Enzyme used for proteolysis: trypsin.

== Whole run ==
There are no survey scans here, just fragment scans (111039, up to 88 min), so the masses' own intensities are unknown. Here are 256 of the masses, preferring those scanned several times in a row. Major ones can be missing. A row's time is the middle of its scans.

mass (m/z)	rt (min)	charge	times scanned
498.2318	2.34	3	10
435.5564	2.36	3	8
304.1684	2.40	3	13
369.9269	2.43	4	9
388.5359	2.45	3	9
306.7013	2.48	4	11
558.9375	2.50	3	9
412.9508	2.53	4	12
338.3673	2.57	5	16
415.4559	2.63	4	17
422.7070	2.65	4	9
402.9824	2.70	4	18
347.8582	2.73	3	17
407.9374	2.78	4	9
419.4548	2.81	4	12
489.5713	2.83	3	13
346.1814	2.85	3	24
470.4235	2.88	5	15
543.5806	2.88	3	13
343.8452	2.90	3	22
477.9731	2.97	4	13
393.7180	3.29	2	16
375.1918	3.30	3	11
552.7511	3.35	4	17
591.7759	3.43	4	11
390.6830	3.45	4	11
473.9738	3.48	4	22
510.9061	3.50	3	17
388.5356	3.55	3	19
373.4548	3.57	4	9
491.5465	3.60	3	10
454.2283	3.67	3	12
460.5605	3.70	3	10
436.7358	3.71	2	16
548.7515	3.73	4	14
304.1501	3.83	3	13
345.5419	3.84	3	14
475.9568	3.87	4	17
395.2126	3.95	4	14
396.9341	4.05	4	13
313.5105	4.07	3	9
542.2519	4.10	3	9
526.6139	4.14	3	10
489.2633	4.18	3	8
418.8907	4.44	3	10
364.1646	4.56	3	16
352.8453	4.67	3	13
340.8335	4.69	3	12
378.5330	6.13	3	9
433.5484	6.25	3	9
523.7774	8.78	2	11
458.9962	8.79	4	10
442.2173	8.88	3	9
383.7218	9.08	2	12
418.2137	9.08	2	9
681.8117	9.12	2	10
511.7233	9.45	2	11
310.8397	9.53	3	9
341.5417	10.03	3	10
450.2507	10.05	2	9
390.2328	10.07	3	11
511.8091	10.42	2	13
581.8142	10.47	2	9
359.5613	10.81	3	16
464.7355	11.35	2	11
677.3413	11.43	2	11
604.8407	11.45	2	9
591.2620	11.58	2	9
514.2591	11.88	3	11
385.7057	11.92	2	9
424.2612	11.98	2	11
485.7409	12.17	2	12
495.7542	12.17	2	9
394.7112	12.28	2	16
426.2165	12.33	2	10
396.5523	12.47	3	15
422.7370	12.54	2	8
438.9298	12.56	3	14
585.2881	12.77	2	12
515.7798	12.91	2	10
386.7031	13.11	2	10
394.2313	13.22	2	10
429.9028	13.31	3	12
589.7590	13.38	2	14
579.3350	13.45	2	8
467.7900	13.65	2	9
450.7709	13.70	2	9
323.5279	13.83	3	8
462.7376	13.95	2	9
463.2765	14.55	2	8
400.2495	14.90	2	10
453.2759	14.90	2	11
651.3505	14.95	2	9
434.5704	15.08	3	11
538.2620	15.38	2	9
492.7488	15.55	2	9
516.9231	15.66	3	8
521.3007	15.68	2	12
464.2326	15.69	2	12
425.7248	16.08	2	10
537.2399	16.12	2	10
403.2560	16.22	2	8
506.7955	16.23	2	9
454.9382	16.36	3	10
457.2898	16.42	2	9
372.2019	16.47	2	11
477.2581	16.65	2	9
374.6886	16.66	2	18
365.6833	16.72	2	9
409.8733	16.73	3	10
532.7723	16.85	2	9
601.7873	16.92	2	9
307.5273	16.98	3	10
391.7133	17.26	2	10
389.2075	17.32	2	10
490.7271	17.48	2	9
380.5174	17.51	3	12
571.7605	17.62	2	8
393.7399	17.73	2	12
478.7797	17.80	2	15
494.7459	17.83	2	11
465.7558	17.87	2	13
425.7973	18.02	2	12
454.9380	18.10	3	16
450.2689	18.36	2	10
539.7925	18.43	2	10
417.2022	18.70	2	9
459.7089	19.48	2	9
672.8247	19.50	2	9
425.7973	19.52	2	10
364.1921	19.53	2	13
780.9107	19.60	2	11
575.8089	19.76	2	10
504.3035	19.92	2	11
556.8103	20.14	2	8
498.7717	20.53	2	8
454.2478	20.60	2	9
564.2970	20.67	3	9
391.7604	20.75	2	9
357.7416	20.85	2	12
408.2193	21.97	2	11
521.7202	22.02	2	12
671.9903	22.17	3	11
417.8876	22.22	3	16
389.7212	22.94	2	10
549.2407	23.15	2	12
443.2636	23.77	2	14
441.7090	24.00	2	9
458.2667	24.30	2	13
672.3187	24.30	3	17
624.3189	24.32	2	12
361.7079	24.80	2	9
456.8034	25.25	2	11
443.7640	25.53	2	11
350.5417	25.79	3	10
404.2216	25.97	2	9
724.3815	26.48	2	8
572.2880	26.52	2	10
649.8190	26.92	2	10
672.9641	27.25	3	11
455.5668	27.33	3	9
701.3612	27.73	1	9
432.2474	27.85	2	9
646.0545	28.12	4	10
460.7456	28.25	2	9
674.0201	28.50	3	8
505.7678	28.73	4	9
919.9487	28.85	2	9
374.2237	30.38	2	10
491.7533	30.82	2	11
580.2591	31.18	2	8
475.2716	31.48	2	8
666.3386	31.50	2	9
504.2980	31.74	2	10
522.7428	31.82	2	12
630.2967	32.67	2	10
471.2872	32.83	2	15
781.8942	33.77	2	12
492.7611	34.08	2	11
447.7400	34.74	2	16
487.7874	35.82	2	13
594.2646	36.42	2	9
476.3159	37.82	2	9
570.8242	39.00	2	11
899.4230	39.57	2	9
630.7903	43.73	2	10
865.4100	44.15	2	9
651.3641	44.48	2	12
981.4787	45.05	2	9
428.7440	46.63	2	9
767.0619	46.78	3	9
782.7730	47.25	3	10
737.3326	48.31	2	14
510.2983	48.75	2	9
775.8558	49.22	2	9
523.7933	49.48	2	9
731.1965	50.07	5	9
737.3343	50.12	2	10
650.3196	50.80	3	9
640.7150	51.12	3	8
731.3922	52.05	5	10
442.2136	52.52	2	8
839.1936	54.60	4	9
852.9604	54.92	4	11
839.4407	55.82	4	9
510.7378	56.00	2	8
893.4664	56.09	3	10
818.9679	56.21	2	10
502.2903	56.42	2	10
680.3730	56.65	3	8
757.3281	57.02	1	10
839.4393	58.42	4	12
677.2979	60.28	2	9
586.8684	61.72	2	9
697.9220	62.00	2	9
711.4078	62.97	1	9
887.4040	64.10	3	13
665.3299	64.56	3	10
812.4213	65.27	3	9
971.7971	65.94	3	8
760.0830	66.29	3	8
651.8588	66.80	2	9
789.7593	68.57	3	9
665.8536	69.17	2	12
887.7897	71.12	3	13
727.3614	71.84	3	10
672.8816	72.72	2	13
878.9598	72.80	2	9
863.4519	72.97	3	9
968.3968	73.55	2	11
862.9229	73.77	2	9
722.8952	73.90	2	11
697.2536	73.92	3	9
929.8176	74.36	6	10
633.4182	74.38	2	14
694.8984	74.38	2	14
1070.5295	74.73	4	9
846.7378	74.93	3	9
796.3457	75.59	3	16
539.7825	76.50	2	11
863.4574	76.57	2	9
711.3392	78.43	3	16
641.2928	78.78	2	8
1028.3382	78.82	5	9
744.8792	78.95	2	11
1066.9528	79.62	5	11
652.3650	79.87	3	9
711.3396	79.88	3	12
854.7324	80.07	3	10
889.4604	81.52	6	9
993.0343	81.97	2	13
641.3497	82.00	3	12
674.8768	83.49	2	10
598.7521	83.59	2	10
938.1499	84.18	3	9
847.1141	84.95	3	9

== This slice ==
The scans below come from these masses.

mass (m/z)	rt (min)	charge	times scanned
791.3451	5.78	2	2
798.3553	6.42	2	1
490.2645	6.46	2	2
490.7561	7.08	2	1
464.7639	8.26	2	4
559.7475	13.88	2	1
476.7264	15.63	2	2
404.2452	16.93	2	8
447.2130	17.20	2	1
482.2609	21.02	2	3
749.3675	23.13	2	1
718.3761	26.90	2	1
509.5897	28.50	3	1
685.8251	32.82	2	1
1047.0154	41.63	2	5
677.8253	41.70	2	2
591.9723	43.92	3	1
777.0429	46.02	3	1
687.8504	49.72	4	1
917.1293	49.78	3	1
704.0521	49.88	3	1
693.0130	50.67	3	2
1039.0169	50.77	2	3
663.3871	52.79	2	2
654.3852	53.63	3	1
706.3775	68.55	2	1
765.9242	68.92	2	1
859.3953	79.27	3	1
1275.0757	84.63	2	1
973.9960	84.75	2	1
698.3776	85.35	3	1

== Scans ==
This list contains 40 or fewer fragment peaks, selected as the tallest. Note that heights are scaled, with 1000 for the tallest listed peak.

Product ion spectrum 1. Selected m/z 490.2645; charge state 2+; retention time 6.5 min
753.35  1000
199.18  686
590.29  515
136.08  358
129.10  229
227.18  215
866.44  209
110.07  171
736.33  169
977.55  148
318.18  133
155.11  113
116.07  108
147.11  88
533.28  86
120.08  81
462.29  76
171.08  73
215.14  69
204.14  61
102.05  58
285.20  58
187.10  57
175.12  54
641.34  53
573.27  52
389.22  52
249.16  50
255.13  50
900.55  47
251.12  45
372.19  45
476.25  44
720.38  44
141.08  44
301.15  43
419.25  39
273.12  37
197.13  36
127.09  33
Peak labels:
imm. Y	136.08
a2	199.18
y2	204.14
b2	227.18
int(SAN)	273.12
y3-NH3	301.15
y3	318.18
y4-NH3	372.19
y4	389.22
y5	476.25
y7-NH3	573.27
y7	590.29
y8-NH3	736.33
y8	753.35
y9	866.44
Sequence: ILYGGSANGK, probability 99%

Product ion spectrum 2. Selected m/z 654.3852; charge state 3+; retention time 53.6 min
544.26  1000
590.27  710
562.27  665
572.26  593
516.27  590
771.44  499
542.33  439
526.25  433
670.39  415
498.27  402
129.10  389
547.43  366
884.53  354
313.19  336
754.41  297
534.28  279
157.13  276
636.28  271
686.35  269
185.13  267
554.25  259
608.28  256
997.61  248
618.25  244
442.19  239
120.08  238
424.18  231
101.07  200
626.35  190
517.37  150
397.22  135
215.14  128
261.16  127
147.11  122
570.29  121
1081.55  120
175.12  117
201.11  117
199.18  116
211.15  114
Peak labels:
imm. Q	101.07
a2	157.13
b2	185.13
y2	261.16
b3	313.19
y5	542.33
b6	626.35
y7	670.39
b7	754.41
y8	771.44
y9	884.53
y10	997.61
Sequence: AIQIEAQPIILTGAPAINK, probability 99%

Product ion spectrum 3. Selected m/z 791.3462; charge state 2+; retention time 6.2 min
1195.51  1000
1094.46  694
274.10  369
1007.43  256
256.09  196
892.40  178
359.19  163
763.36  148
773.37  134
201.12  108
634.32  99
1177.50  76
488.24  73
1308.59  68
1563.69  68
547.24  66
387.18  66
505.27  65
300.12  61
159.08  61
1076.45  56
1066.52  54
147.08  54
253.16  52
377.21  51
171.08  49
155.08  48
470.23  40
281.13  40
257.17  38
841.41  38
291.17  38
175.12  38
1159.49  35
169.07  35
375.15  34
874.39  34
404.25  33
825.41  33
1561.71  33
Peak labels:
b2	159.08
y1	175.12
b3-H2O	256.09
b3	274.10
y3	377.21
b5-H2O	470.23
b5	488.24
y4	505.27
y5	634.32
y6	763.36
y7-H2O	874.39
y7	892.40
y8	1007.43
y9-H2O	1076.45
y9	1094.46
y10-H2O	1177.50
y10	1195.51
y11	1308.59
Sequence: ASDITSDEEEQTTR, probability 99%

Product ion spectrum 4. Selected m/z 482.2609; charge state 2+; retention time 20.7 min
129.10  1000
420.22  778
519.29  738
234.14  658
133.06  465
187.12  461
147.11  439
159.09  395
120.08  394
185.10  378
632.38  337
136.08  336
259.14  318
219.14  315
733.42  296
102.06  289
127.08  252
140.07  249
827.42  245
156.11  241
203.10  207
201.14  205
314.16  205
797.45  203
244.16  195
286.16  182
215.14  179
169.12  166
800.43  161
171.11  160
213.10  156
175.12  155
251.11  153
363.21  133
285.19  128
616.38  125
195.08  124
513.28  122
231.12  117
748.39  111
Peak labels:
a1	102.06
imm. W	159.09
a2	203.10
y2	234.14
y3	420.22
y4	519.29
y5	632.38
y6	733.42
Sequence: ETTLVWSK, probability 99%

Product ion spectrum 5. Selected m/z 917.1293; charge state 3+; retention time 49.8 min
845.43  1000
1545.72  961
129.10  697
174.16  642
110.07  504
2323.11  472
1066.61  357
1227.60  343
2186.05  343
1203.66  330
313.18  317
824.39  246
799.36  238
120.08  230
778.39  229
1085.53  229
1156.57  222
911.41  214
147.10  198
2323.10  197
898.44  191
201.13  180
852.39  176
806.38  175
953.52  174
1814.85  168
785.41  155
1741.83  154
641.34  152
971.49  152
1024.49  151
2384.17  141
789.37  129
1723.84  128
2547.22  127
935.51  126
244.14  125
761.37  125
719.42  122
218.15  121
Peak labels:
imm. H	110.07
imm. F	120.08
y1-H2O	129.10
y2	218.15
b3	313.18
b7	719.42
y7-H2O	806.38
y7	824.39
y16++	898.44
y8	911.41
b9-H2O	935.51
b9	953.52
y9	1024.49
b10	1066.61
b11	1203.66
y14	1545.72
y20	2186.05
y21	2323.11
b22	2384.17
y23-NH3	2547.22
Sequence: IAQLHGVSFIHPGYGFLSENSEFAK at M+1, probability 99%

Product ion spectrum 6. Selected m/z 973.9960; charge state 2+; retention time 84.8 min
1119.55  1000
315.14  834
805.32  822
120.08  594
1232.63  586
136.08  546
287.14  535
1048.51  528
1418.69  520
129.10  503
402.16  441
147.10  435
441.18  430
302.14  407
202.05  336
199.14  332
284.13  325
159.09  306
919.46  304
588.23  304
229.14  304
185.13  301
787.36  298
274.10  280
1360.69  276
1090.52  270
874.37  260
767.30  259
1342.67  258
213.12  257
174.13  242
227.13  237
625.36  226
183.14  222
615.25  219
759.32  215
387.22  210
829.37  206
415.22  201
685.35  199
Peak labels:
imm. F	120.08
imm. Y	136.08
b3	302.14
a4	387.22
b4	415.22
y5	685.35
y8	1090.52
y11	1418.69
Sequence: VSDLISQIEFEYLDFK at M+1, probability 70%

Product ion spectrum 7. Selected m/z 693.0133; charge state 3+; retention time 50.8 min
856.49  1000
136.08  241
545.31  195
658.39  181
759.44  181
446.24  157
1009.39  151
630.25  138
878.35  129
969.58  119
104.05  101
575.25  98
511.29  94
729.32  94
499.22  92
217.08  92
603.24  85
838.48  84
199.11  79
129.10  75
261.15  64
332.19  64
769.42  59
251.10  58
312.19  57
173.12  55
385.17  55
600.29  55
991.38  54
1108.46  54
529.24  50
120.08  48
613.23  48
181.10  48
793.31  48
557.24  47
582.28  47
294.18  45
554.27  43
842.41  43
Peak labels:
imm. M	104.05
imm. Y	136.08
int(PT-H2O)	181.10
int(PT)	199.11
b2	217.08
int(IPT-H2O)	294.18
int(IPT)	312.19
y4	332.19
int(PGTE)	385.17
y5	446.24
int(PGTEN)	499.22
y6	545.31
int(PGTENM)	630.25
y7	658.39
y8	759.44
y9-H2O	838.48
y9	856.49
b8	878.35
y10	969.58
b9-H2O	991.38
b9	1009.39
b10	1108.46
Sequence: TDYPGTENMVIPTIVNAGGK, probability 99%

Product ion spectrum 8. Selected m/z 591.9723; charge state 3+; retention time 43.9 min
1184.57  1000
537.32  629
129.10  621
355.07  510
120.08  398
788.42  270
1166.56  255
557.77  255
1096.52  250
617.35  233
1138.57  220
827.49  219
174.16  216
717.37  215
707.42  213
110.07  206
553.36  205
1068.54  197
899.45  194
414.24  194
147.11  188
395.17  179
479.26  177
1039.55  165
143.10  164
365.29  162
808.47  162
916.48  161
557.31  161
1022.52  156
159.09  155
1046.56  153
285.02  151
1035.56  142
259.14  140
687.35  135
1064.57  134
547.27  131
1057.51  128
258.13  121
Peak labels:
y1	147.11
y6	717.37
y7	788.42
y8-NH3	899.45
y8	916.48
Sequence: IASTWEGIQAAQELEK, probability 90%

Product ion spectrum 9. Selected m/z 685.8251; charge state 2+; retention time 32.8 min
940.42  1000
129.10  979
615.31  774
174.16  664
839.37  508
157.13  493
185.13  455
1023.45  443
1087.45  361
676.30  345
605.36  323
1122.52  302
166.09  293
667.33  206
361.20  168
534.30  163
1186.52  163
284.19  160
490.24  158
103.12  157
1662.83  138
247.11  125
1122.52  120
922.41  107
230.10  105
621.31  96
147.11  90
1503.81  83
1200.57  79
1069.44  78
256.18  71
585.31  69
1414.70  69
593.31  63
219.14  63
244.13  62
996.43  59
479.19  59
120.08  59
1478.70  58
Peak labels:
a2	157.13
b2	185.13
int(VM[Oxidation])	247.11
y2	361.20
y3	490.24
y5	676.30
y6	839.37
y7-H2O	922.41
y7	940.42
y8-CH4SO	1023.45
y8-H2O	1069.44
y8	1087.45
y9-CH4SO	1122.52
y9	1186.52
Sequence: AIVM[Oxidation]TYADEWR, probability 99%

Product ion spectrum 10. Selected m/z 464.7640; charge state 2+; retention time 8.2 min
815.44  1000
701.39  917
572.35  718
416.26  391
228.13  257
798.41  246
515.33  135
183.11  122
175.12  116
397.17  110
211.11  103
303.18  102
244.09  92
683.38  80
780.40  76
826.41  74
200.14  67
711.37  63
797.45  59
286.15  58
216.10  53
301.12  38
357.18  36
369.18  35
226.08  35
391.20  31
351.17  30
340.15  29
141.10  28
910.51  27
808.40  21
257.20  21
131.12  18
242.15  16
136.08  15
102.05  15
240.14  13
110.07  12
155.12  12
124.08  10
Peak labels:
imm. E	102.05
y1	175.12
a2	200.14
b2-NH3	211.11
int(NE-CO)	216.10
int(NE-H2O)	226.08
b2	228.13
int(LQ)	242.15
int(NE)	244.09
y2-NH3	286.15
int(NEG)	301.12
y2	303.18
b3-NH3	340.15
b3	357.18
b4-NH3	397.17
y3	416.26
y4	515.33
y5	572.35
y6-H2O	683.38
y6	701.39
y7-NH3	798.41
y7	815.44
Sequence: INEGVLQR, probability 99%

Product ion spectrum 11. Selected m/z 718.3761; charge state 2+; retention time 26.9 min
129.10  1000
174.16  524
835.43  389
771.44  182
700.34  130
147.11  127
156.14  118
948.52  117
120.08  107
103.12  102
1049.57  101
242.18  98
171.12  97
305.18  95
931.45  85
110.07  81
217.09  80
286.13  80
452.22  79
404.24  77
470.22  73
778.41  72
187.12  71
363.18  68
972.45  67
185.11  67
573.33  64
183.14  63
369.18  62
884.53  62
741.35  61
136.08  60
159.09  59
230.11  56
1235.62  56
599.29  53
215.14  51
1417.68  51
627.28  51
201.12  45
Peak labels:
y1-H2O	129.10
y3	305.18
b4-H2O	369.18
b5-H2O	470.22
y9-CH4SO	771.44
y8	778.41
y9	835.43
y10-CH4SO	884.53
y10	948.52
y11	1049.57
Sequence: GDLTTIGGAM[Oxidation]VVTGK, probability 90%

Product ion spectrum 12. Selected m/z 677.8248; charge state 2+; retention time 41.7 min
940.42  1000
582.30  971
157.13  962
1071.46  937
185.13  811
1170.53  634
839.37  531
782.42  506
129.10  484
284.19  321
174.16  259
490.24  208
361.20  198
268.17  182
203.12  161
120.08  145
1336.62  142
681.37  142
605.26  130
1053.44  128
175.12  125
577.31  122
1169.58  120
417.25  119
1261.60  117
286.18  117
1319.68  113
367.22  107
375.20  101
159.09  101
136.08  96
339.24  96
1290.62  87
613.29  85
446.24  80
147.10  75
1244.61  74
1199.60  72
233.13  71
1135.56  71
Compared with scan 9, this peptide measures about 16.00 Da lighter. Recurring here: scan 9's b2, y2, y3, y6 and y7. Moved by the same mass: that scan's y8 to 1071.46, y9 to 1170.53.
Peak labels:
imm. Y	136.08
a2	157.13
y1	175.12
b2	185.13
b3	284.19
y2	361.20
y3	490.24
y6	839.37
y7	940.42
y8-H2O	1053.44
y8	1071.46
y9	1170.53
Sequence: AIVMTYADEWR, probability 99%

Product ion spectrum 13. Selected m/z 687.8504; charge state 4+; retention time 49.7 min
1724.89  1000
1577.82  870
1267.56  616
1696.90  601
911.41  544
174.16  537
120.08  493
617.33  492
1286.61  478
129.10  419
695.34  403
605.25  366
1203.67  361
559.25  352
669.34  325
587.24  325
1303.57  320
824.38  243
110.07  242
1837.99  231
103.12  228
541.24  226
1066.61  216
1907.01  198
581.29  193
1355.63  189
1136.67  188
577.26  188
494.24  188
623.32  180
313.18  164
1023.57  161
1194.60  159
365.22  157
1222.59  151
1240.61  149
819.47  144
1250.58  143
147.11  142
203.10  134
Peak labels:
imm. H	110.07
imm. F	120.08
y1-H2O	129.10
y3	365.22
y5	581.29
y6	695.34
y7	824.38
y8	911.41
b10	1066.61
b11	1203.67
b15	1577.82
a16	1696.90
b16	1724.89
b17	1837.99
b18-H2O	1907.01
Sequence: IAQLHGVSFIHPGYGFLSENSEFAK, probability 90%

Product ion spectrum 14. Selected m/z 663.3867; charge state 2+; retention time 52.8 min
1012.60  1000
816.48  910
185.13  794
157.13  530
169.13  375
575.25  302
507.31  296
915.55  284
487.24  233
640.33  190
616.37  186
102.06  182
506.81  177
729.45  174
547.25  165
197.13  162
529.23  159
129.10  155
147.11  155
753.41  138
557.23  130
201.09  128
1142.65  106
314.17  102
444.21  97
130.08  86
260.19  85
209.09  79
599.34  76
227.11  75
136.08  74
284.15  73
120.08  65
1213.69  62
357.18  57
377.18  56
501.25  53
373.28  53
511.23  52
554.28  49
Peak labels:
y1	147.11
a2	157.13
b2	185.13
int(PV)	197.13
b3	314.17
int(LQD)	357.18
y3	373.28
int(SLQD)	444.21
y9++	506.81
y5-NH3	599.34
y5	616.37
int(PVSLQD)	640.33
y6	729.45
y7	816.48
y8	915.55
y9	1012.60
Sequence: LAEPVSLQDIIK, probability 99%

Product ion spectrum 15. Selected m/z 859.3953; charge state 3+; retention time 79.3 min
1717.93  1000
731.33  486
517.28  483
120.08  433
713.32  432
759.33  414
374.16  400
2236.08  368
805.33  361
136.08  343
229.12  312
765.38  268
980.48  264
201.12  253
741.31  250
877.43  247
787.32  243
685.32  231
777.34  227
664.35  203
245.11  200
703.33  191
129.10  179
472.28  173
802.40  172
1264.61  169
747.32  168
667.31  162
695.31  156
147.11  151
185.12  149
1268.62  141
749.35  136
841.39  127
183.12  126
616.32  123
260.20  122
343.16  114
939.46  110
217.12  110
Peak labels:
imm. F	120.08
y1-H2O	129.10
imm. Y	136.08
y1	147.11
a2	201.12
y4	517.28
y5	664.35
b7-H2O	747.32
y8	980.48
Sequence: EVTSSNFYFYDELSQTFPSWK at M+1, probability 90%

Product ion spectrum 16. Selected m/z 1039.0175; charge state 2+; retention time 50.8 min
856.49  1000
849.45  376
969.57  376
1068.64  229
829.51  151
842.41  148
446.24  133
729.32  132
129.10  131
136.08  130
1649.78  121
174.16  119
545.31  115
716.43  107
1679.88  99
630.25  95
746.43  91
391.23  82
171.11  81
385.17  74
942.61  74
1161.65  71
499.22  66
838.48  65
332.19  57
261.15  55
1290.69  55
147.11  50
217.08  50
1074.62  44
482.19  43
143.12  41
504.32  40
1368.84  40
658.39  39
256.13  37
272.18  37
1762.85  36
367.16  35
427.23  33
The same neutral mass as scan 7, in a different charge state and at about the same time. Recurring here: that scan's b2, y4, y5, y6, y7, y9 and y10.
Peak labels:
y1-H2O	129.10
imm. Y	136.08
b2	217.08
int(PGT)	256.13
y4	332.19
int(PGTE)	385.17
y5	446.24
int(PGTEN)	499.22
y6	545.31
int(PGTENM)	630.25
y7	658.39
y9-H2O	838.48
y17++	849.45
y9	856.49
y10	969.57
y11	1068.64
y17-H2O	1679.88
Sequence: TDYPGTENMVIPTIVNAGGK, probability 99%

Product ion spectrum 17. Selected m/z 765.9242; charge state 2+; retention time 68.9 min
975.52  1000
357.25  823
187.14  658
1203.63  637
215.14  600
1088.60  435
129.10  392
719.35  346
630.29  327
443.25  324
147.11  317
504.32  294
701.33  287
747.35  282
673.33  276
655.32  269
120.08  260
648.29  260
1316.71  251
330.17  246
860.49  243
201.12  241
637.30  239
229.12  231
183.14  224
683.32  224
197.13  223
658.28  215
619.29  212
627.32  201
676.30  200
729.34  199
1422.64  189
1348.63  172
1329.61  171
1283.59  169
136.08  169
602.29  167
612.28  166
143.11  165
Peak labels:
imm. F	120.08
y1-H2O	129.10
y1	147.11
a2	187.14
b2-H2O	197.13
b2	215.14
int(TLD)	330.17
y3	357.25
b4	443.25
y4	504.32
y7	860.49
y8	975.52
y9	1088.60
y10	1203.63
y11	1316.71
Sequence: LTLDIN[Deamidated]NELFPIK, probability 95%

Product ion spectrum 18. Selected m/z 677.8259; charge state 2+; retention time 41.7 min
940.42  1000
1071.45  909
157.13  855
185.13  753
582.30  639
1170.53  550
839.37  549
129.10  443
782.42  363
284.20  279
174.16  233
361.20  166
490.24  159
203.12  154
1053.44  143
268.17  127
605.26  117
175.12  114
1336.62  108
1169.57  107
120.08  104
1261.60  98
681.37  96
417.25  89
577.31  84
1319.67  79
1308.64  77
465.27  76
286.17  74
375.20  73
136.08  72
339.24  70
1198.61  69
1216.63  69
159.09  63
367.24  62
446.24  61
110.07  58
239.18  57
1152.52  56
Same precursor as scan 12 and at about the same time. Recurring here: scan 12's b3, y1, y2, y3, y6, y7, y8 and y9.
Peak labels:
imm. Y	136.08
a2	157.13
y1	175.12
b2	185.13
b3	284.20
y2	361.20
y3	490.24
y4	605.26
y6	839.37
y7	940.42
y8-H2O	1053.44
y8	1071.45
y9-H2O	1152.52
y9	1170.53
Sequence: AIVMTYADEWR, probability 99%

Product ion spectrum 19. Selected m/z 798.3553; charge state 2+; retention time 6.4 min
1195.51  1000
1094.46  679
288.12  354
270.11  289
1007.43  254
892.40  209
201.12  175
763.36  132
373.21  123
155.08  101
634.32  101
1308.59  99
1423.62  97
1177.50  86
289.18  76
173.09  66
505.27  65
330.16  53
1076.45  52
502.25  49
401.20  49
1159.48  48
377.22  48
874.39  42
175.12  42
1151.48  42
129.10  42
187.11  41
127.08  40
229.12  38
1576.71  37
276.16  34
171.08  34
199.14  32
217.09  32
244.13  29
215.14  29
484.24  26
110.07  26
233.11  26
Peak labels: no assignments
Sequence: unidentified

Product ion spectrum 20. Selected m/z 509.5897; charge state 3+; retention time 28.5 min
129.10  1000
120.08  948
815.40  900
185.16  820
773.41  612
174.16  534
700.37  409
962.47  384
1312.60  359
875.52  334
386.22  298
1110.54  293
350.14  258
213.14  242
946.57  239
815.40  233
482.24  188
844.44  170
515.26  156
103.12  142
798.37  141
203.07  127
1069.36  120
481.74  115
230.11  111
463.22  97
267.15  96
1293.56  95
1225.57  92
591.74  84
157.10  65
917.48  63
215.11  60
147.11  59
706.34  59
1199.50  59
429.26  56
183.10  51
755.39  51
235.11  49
Peak labels: no assignments
Sequence: no peptide assigned

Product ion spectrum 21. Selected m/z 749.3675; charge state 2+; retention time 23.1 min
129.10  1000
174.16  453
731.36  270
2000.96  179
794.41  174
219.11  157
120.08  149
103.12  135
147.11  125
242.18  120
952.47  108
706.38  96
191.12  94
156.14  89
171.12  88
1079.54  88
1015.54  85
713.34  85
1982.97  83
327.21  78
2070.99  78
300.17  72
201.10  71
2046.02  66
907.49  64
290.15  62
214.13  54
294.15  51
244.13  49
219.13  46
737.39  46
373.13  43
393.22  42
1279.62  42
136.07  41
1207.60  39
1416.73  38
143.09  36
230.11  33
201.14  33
Peak labels:
imm. F	120.08
y1-H2O	129.10
a2	191.12
b2-H2O	201.10
b2	219.11
b3	290.15
int(AEGD)	373.13
y3	393.22
y7	737.39
y8	794.41
y9	907.49
y11-CH4SO	1015.54
y11	1079.54
y13	1279.62
Sequence: FAAEGDIGSGSIVM[Oxidation]K, probability 99%

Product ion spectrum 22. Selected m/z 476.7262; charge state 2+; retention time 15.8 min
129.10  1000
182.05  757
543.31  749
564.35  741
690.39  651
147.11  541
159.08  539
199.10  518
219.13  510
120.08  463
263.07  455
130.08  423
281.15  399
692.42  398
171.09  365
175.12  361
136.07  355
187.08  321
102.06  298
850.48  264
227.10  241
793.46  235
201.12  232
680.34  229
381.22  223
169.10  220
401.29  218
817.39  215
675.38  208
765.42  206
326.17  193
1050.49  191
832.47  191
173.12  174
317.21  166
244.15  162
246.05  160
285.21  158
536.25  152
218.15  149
Peak labels:
imm. E	102.06
imm. F	120.08
y1	147.11
y2-NH3	201.12
y2	218.15
b2	263.07
y3	317.21
int(PEV)	326.17
y5	543.31
y6	690.39
Sequence: DM[Oxidation]FPEVAK, probability 99%

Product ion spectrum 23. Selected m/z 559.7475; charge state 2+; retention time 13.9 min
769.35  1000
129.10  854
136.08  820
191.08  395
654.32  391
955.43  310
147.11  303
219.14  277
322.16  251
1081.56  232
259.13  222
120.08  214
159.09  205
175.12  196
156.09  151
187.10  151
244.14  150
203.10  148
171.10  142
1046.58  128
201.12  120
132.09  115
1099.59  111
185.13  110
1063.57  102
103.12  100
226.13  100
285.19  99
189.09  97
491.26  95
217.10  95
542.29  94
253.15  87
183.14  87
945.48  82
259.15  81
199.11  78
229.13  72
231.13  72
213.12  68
Peak labels:
imm. Y	136.08
imm. W	159.09
y1	175.12
a2	322.16
y4	491.26
y5	654.32
y6	769.35
y7	955.43
Sequence: YWDYNTTR, probability 99%

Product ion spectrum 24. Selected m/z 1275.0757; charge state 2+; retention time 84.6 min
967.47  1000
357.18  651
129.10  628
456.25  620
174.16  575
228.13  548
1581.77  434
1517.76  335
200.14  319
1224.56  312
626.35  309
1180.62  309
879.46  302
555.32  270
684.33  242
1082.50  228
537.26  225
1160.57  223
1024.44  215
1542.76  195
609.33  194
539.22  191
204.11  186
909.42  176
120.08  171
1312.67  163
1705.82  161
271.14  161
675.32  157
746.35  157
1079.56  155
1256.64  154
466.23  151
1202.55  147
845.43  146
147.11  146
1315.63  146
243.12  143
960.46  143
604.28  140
Peak labels:
imm. F	120.08
y1-H2O	129.10
y4	466.23
y5	537.26
b5-NH3	539.22
y6	684.33
y8	967.47
y18-NH3++	1024.44
y9	1082.50
Sequence: QNQNAN[Deamidated]SLSSFFQDPWFADFGK, probability 20% or QNQNANSLSSFFQDPWFADFGK at M+1, probability 10% or QNQN[Deamidated]ANSLSSFFQDPWFADFGK, probability 10% or QN[Deamidated]QNANSLSSFFQDPWFADFGK, probability 10%
A deamidated peptide is hard to tell from a heavier isotope of the unmodified one.

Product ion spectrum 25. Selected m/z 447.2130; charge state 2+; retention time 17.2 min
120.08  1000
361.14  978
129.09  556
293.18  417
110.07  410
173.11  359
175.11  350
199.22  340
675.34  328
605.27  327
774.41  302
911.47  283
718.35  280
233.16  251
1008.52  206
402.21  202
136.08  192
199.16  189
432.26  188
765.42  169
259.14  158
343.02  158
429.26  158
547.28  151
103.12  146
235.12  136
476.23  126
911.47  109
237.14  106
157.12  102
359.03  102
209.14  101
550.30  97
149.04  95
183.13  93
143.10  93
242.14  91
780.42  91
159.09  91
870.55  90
Peak labels:
y3	476.23
y4	605.27
y5	718.35
Sequence: SSLEDWR at M+1, probability 65%

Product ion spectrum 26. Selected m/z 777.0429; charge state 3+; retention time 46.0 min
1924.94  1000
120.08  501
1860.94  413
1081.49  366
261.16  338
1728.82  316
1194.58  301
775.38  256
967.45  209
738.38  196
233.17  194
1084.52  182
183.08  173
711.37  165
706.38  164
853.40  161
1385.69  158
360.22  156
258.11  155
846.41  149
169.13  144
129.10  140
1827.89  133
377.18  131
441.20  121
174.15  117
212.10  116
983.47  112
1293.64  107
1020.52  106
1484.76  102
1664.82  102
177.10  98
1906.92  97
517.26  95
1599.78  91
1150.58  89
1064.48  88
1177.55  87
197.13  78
Peak labels:
imm. F	120.08
int(PV-CO)	169.13
b2-H2O	183.08
int(PV)	197.13
b3	258.11
int(PVED)	441.20
y7-CH4SO	711.37
y7	775.38
y8	846.41
y9	983.47
y10-CH4SO	1020.52
y10	1084.52
y13	1385.69
y14	1484.76
y15	1599.78
y16-CH4SO	1664.82
y16	1728.82
y17	1827.89
y18-CH4SO	1860.94
y18-H2O	1906.92
y18	1924.94
Sequence: EAGFPVEDVSTITHAPEM[Oxidation]LGGR, probability 99%

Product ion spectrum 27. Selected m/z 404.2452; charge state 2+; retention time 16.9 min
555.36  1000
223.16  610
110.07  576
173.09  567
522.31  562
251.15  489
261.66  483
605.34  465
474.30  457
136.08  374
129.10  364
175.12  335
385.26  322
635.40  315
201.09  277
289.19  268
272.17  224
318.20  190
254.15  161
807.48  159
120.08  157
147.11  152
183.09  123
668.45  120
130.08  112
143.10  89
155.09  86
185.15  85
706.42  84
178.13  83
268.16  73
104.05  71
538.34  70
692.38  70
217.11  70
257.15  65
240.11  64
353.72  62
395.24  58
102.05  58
Peak labels:
imm. H	110.07
b2	173.09
y1	175.12
y4++	261.66
y2	272.17
y5++	318.20
y6++	353.72
y3	385.26
precursor-H2O++	395.24
y4	522.31
y5	635.40
Sequence: TALHLPR, probability 99%

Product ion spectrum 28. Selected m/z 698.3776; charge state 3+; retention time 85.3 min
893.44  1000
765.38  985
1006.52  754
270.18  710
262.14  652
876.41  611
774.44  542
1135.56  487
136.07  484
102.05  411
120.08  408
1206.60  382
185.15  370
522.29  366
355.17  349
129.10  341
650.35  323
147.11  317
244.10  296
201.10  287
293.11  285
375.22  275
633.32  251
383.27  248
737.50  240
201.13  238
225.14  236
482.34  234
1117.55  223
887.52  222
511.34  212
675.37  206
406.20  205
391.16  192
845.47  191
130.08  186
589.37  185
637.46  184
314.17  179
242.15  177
Peak labels:
imm. E	102.05
imm. F	120.08
y1	147.11
y2	262.14
b3	270.18
int(YE)	293.11
int(ELA)	314.17
y3	375.22
b4	383.27
int(DQF)	391.16
int(YEL)	406.20
b5	482.34
y4	522.29
y5-NH3	633.32
y5	650.35
y6	765.38
b7	774.44
y7-NH3	876.41
b8	887.52
y7	893.44
y8	1006.52
y9-H2O	1117.55
y9	1135.56
y10	1206.60
Sequence: LGVLVYELAELQDQFIDK, probability 99%

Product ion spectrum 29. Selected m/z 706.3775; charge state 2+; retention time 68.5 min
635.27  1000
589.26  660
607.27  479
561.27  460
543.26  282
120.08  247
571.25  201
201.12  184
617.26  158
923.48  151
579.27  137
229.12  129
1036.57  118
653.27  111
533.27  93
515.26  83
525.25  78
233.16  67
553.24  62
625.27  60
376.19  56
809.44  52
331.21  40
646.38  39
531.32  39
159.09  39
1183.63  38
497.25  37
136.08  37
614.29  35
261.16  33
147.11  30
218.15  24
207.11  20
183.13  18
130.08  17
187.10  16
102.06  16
Peak labels:
imm. F	120.08
imm. Y	136.08
y1	147.11
a2	201.12
y2	218.15
b2	229.12
b3	376.19
y6	646.38
y7	809.44
y8	923.48
y9	1036.57
y10	1183.63
Sequence: DLFLNYDSLLAK, probability 99%

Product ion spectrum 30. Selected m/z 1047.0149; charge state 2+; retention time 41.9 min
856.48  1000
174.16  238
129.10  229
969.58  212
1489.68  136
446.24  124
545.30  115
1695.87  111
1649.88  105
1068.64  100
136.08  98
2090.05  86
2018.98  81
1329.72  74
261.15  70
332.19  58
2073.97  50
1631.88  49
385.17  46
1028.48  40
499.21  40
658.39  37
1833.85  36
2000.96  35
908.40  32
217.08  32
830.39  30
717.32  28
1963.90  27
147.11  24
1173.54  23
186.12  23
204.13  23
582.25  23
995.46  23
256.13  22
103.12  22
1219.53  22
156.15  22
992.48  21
Against scan 16, this peptide measures about 15.99 Da heavier. Recurring here: that scan's b2, y4, y5, y6, y7, y10 and y11.
Peak labels:
y1-H2O	129.10
imm. Y	136.08
y1	147.11
y2	204.13
b2	217.08
int(PGT)	256.13
y3	261.15
y4	332.19
int(PGTE)	385.17
y5	446.24
int(PGTEN)	499.21
y6	545.30
y7	658.39
y10	969.58
y11	1068.64
b11-CH4SO	1173.54
b11-H2O	1219.53
y13	1329.72
y17-CH4SO	1649.88
y17-H2O	1695.87
Sequence: TDYPGTENM[Oxidation]VIPTIVNAGGK, probability 99%

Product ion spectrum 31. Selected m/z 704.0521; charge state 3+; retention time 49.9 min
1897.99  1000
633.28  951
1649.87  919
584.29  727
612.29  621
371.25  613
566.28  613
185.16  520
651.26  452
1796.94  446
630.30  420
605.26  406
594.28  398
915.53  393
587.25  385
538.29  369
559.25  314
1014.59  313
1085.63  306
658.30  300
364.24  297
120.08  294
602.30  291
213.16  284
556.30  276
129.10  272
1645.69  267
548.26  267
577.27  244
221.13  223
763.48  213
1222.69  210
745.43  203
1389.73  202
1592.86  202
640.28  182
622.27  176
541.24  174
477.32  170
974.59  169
Peak labels:
a2	185.16
b2	213.16
y7	745.43
y9	915.53
y10	1014.59
y11	1085.63
y12	1222.69
y17	1592.86
y18	1649.87
y19	1796.94
y20	1897.99
Sequence: LVTFGGAGGQHAVAVAESLGIR, probability 90%

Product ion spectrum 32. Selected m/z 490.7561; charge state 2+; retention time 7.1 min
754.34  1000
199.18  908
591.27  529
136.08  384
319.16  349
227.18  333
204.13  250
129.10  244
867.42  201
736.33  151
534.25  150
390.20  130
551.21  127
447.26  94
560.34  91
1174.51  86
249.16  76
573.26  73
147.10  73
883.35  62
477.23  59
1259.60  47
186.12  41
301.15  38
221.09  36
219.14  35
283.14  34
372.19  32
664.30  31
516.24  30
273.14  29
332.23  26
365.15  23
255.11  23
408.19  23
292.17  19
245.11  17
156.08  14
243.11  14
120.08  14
Against scan 1, the neutral mass is about 0.98 Da heavier. Recurring here: scan 1's b2 and y2. Moved by the same mass: scan 1's y3 to 319.16, y4 to 390.20, y5 to 477.23, y7 to 591.27, y8 to 754.34.
Peak labels:
y1-H2O	129.10
imm. Y	136.08
y2-H2O	186.12
a2	199.18
y2	204.13
int(YG)	221.09
b2	227.18
y3-H2O	301.15
y3	319.16
int(YGGS)	365.15
y4-H2O	372.19
y4	390.20
b4	447.26
y5	477.23
y6-H2O	516.24
y6	534.25
y7-H2O	573.26
y7	591.27
y8-H2O	736.33
y8	754.34
y9	867.42
Sequence: ILYGGSAN[Deamidated]GK, probability 99%

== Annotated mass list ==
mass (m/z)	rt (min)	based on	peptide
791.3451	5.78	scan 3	ASDITSDEEEQTTR
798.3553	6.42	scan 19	unknown
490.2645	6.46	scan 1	ILYGGSANGK
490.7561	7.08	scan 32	ILYGGSAN[Deamidated]GK
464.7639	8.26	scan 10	INEGVLQR
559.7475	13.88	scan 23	YWDYNTTR
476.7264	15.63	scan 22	DM[Oxidation]FPEVAK
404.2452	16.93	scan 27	TALHLPR
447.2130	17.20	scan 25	SSLEDWR at M+1 (uncertain)
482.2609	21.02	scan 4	ETTLVWSK
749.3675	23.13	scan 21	FAAEGDIGSGSIVM[Oxidation]K
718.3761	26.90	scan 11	GDLTTIGGAM[Oxidation]VVTGK
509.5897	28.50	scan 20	unknown
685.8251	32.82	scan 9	AIVM[Oxidation]TYADEWR
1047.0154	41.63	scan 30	TDYPGTENM[Oxidation]VIPTIVNAGGK
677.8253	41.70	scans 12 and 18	AIVMTYADEWR
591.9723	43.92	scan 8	IASTWEGIQAAQELEK
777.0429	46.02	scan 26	EAGFPVEDVSTITHAPEM[Oxidation]LGGR
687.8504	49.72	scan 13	IAQLHGVSFIHPGYGFLSENSEFAK
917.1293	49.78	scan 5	IAQLHGVSFIHPGYGFLSENSEFAK at M+1
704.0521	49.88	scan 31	LVTFGGAGGQHAVAVAESLGIR
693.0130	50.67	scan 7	TDYPGTENMVIPTIVNAGGK
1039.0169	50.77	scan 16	TDYPGTENMVIPTIVNAGGK
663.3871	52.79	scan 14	LAEPVSLQDIIK
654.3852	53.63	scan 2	AIQIEAQPIILTGAPAINK
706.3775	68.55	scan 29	DLFLNYDSLLAK
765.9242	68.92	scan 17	LTLDIN[Deamidated]NELFPIK
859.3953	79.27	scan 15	EVTSSNFYFYDELSQTFPSWK at M+1
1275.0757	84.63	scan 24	QNQNAN[Deamidated]SLSSFFQDPWFADFGK (only a guess)
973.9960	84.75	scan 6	VSDLISQIEFEYLDFK at M+1 (uncertain)
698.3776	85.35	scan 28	LGVLVYELAELQDQFIDK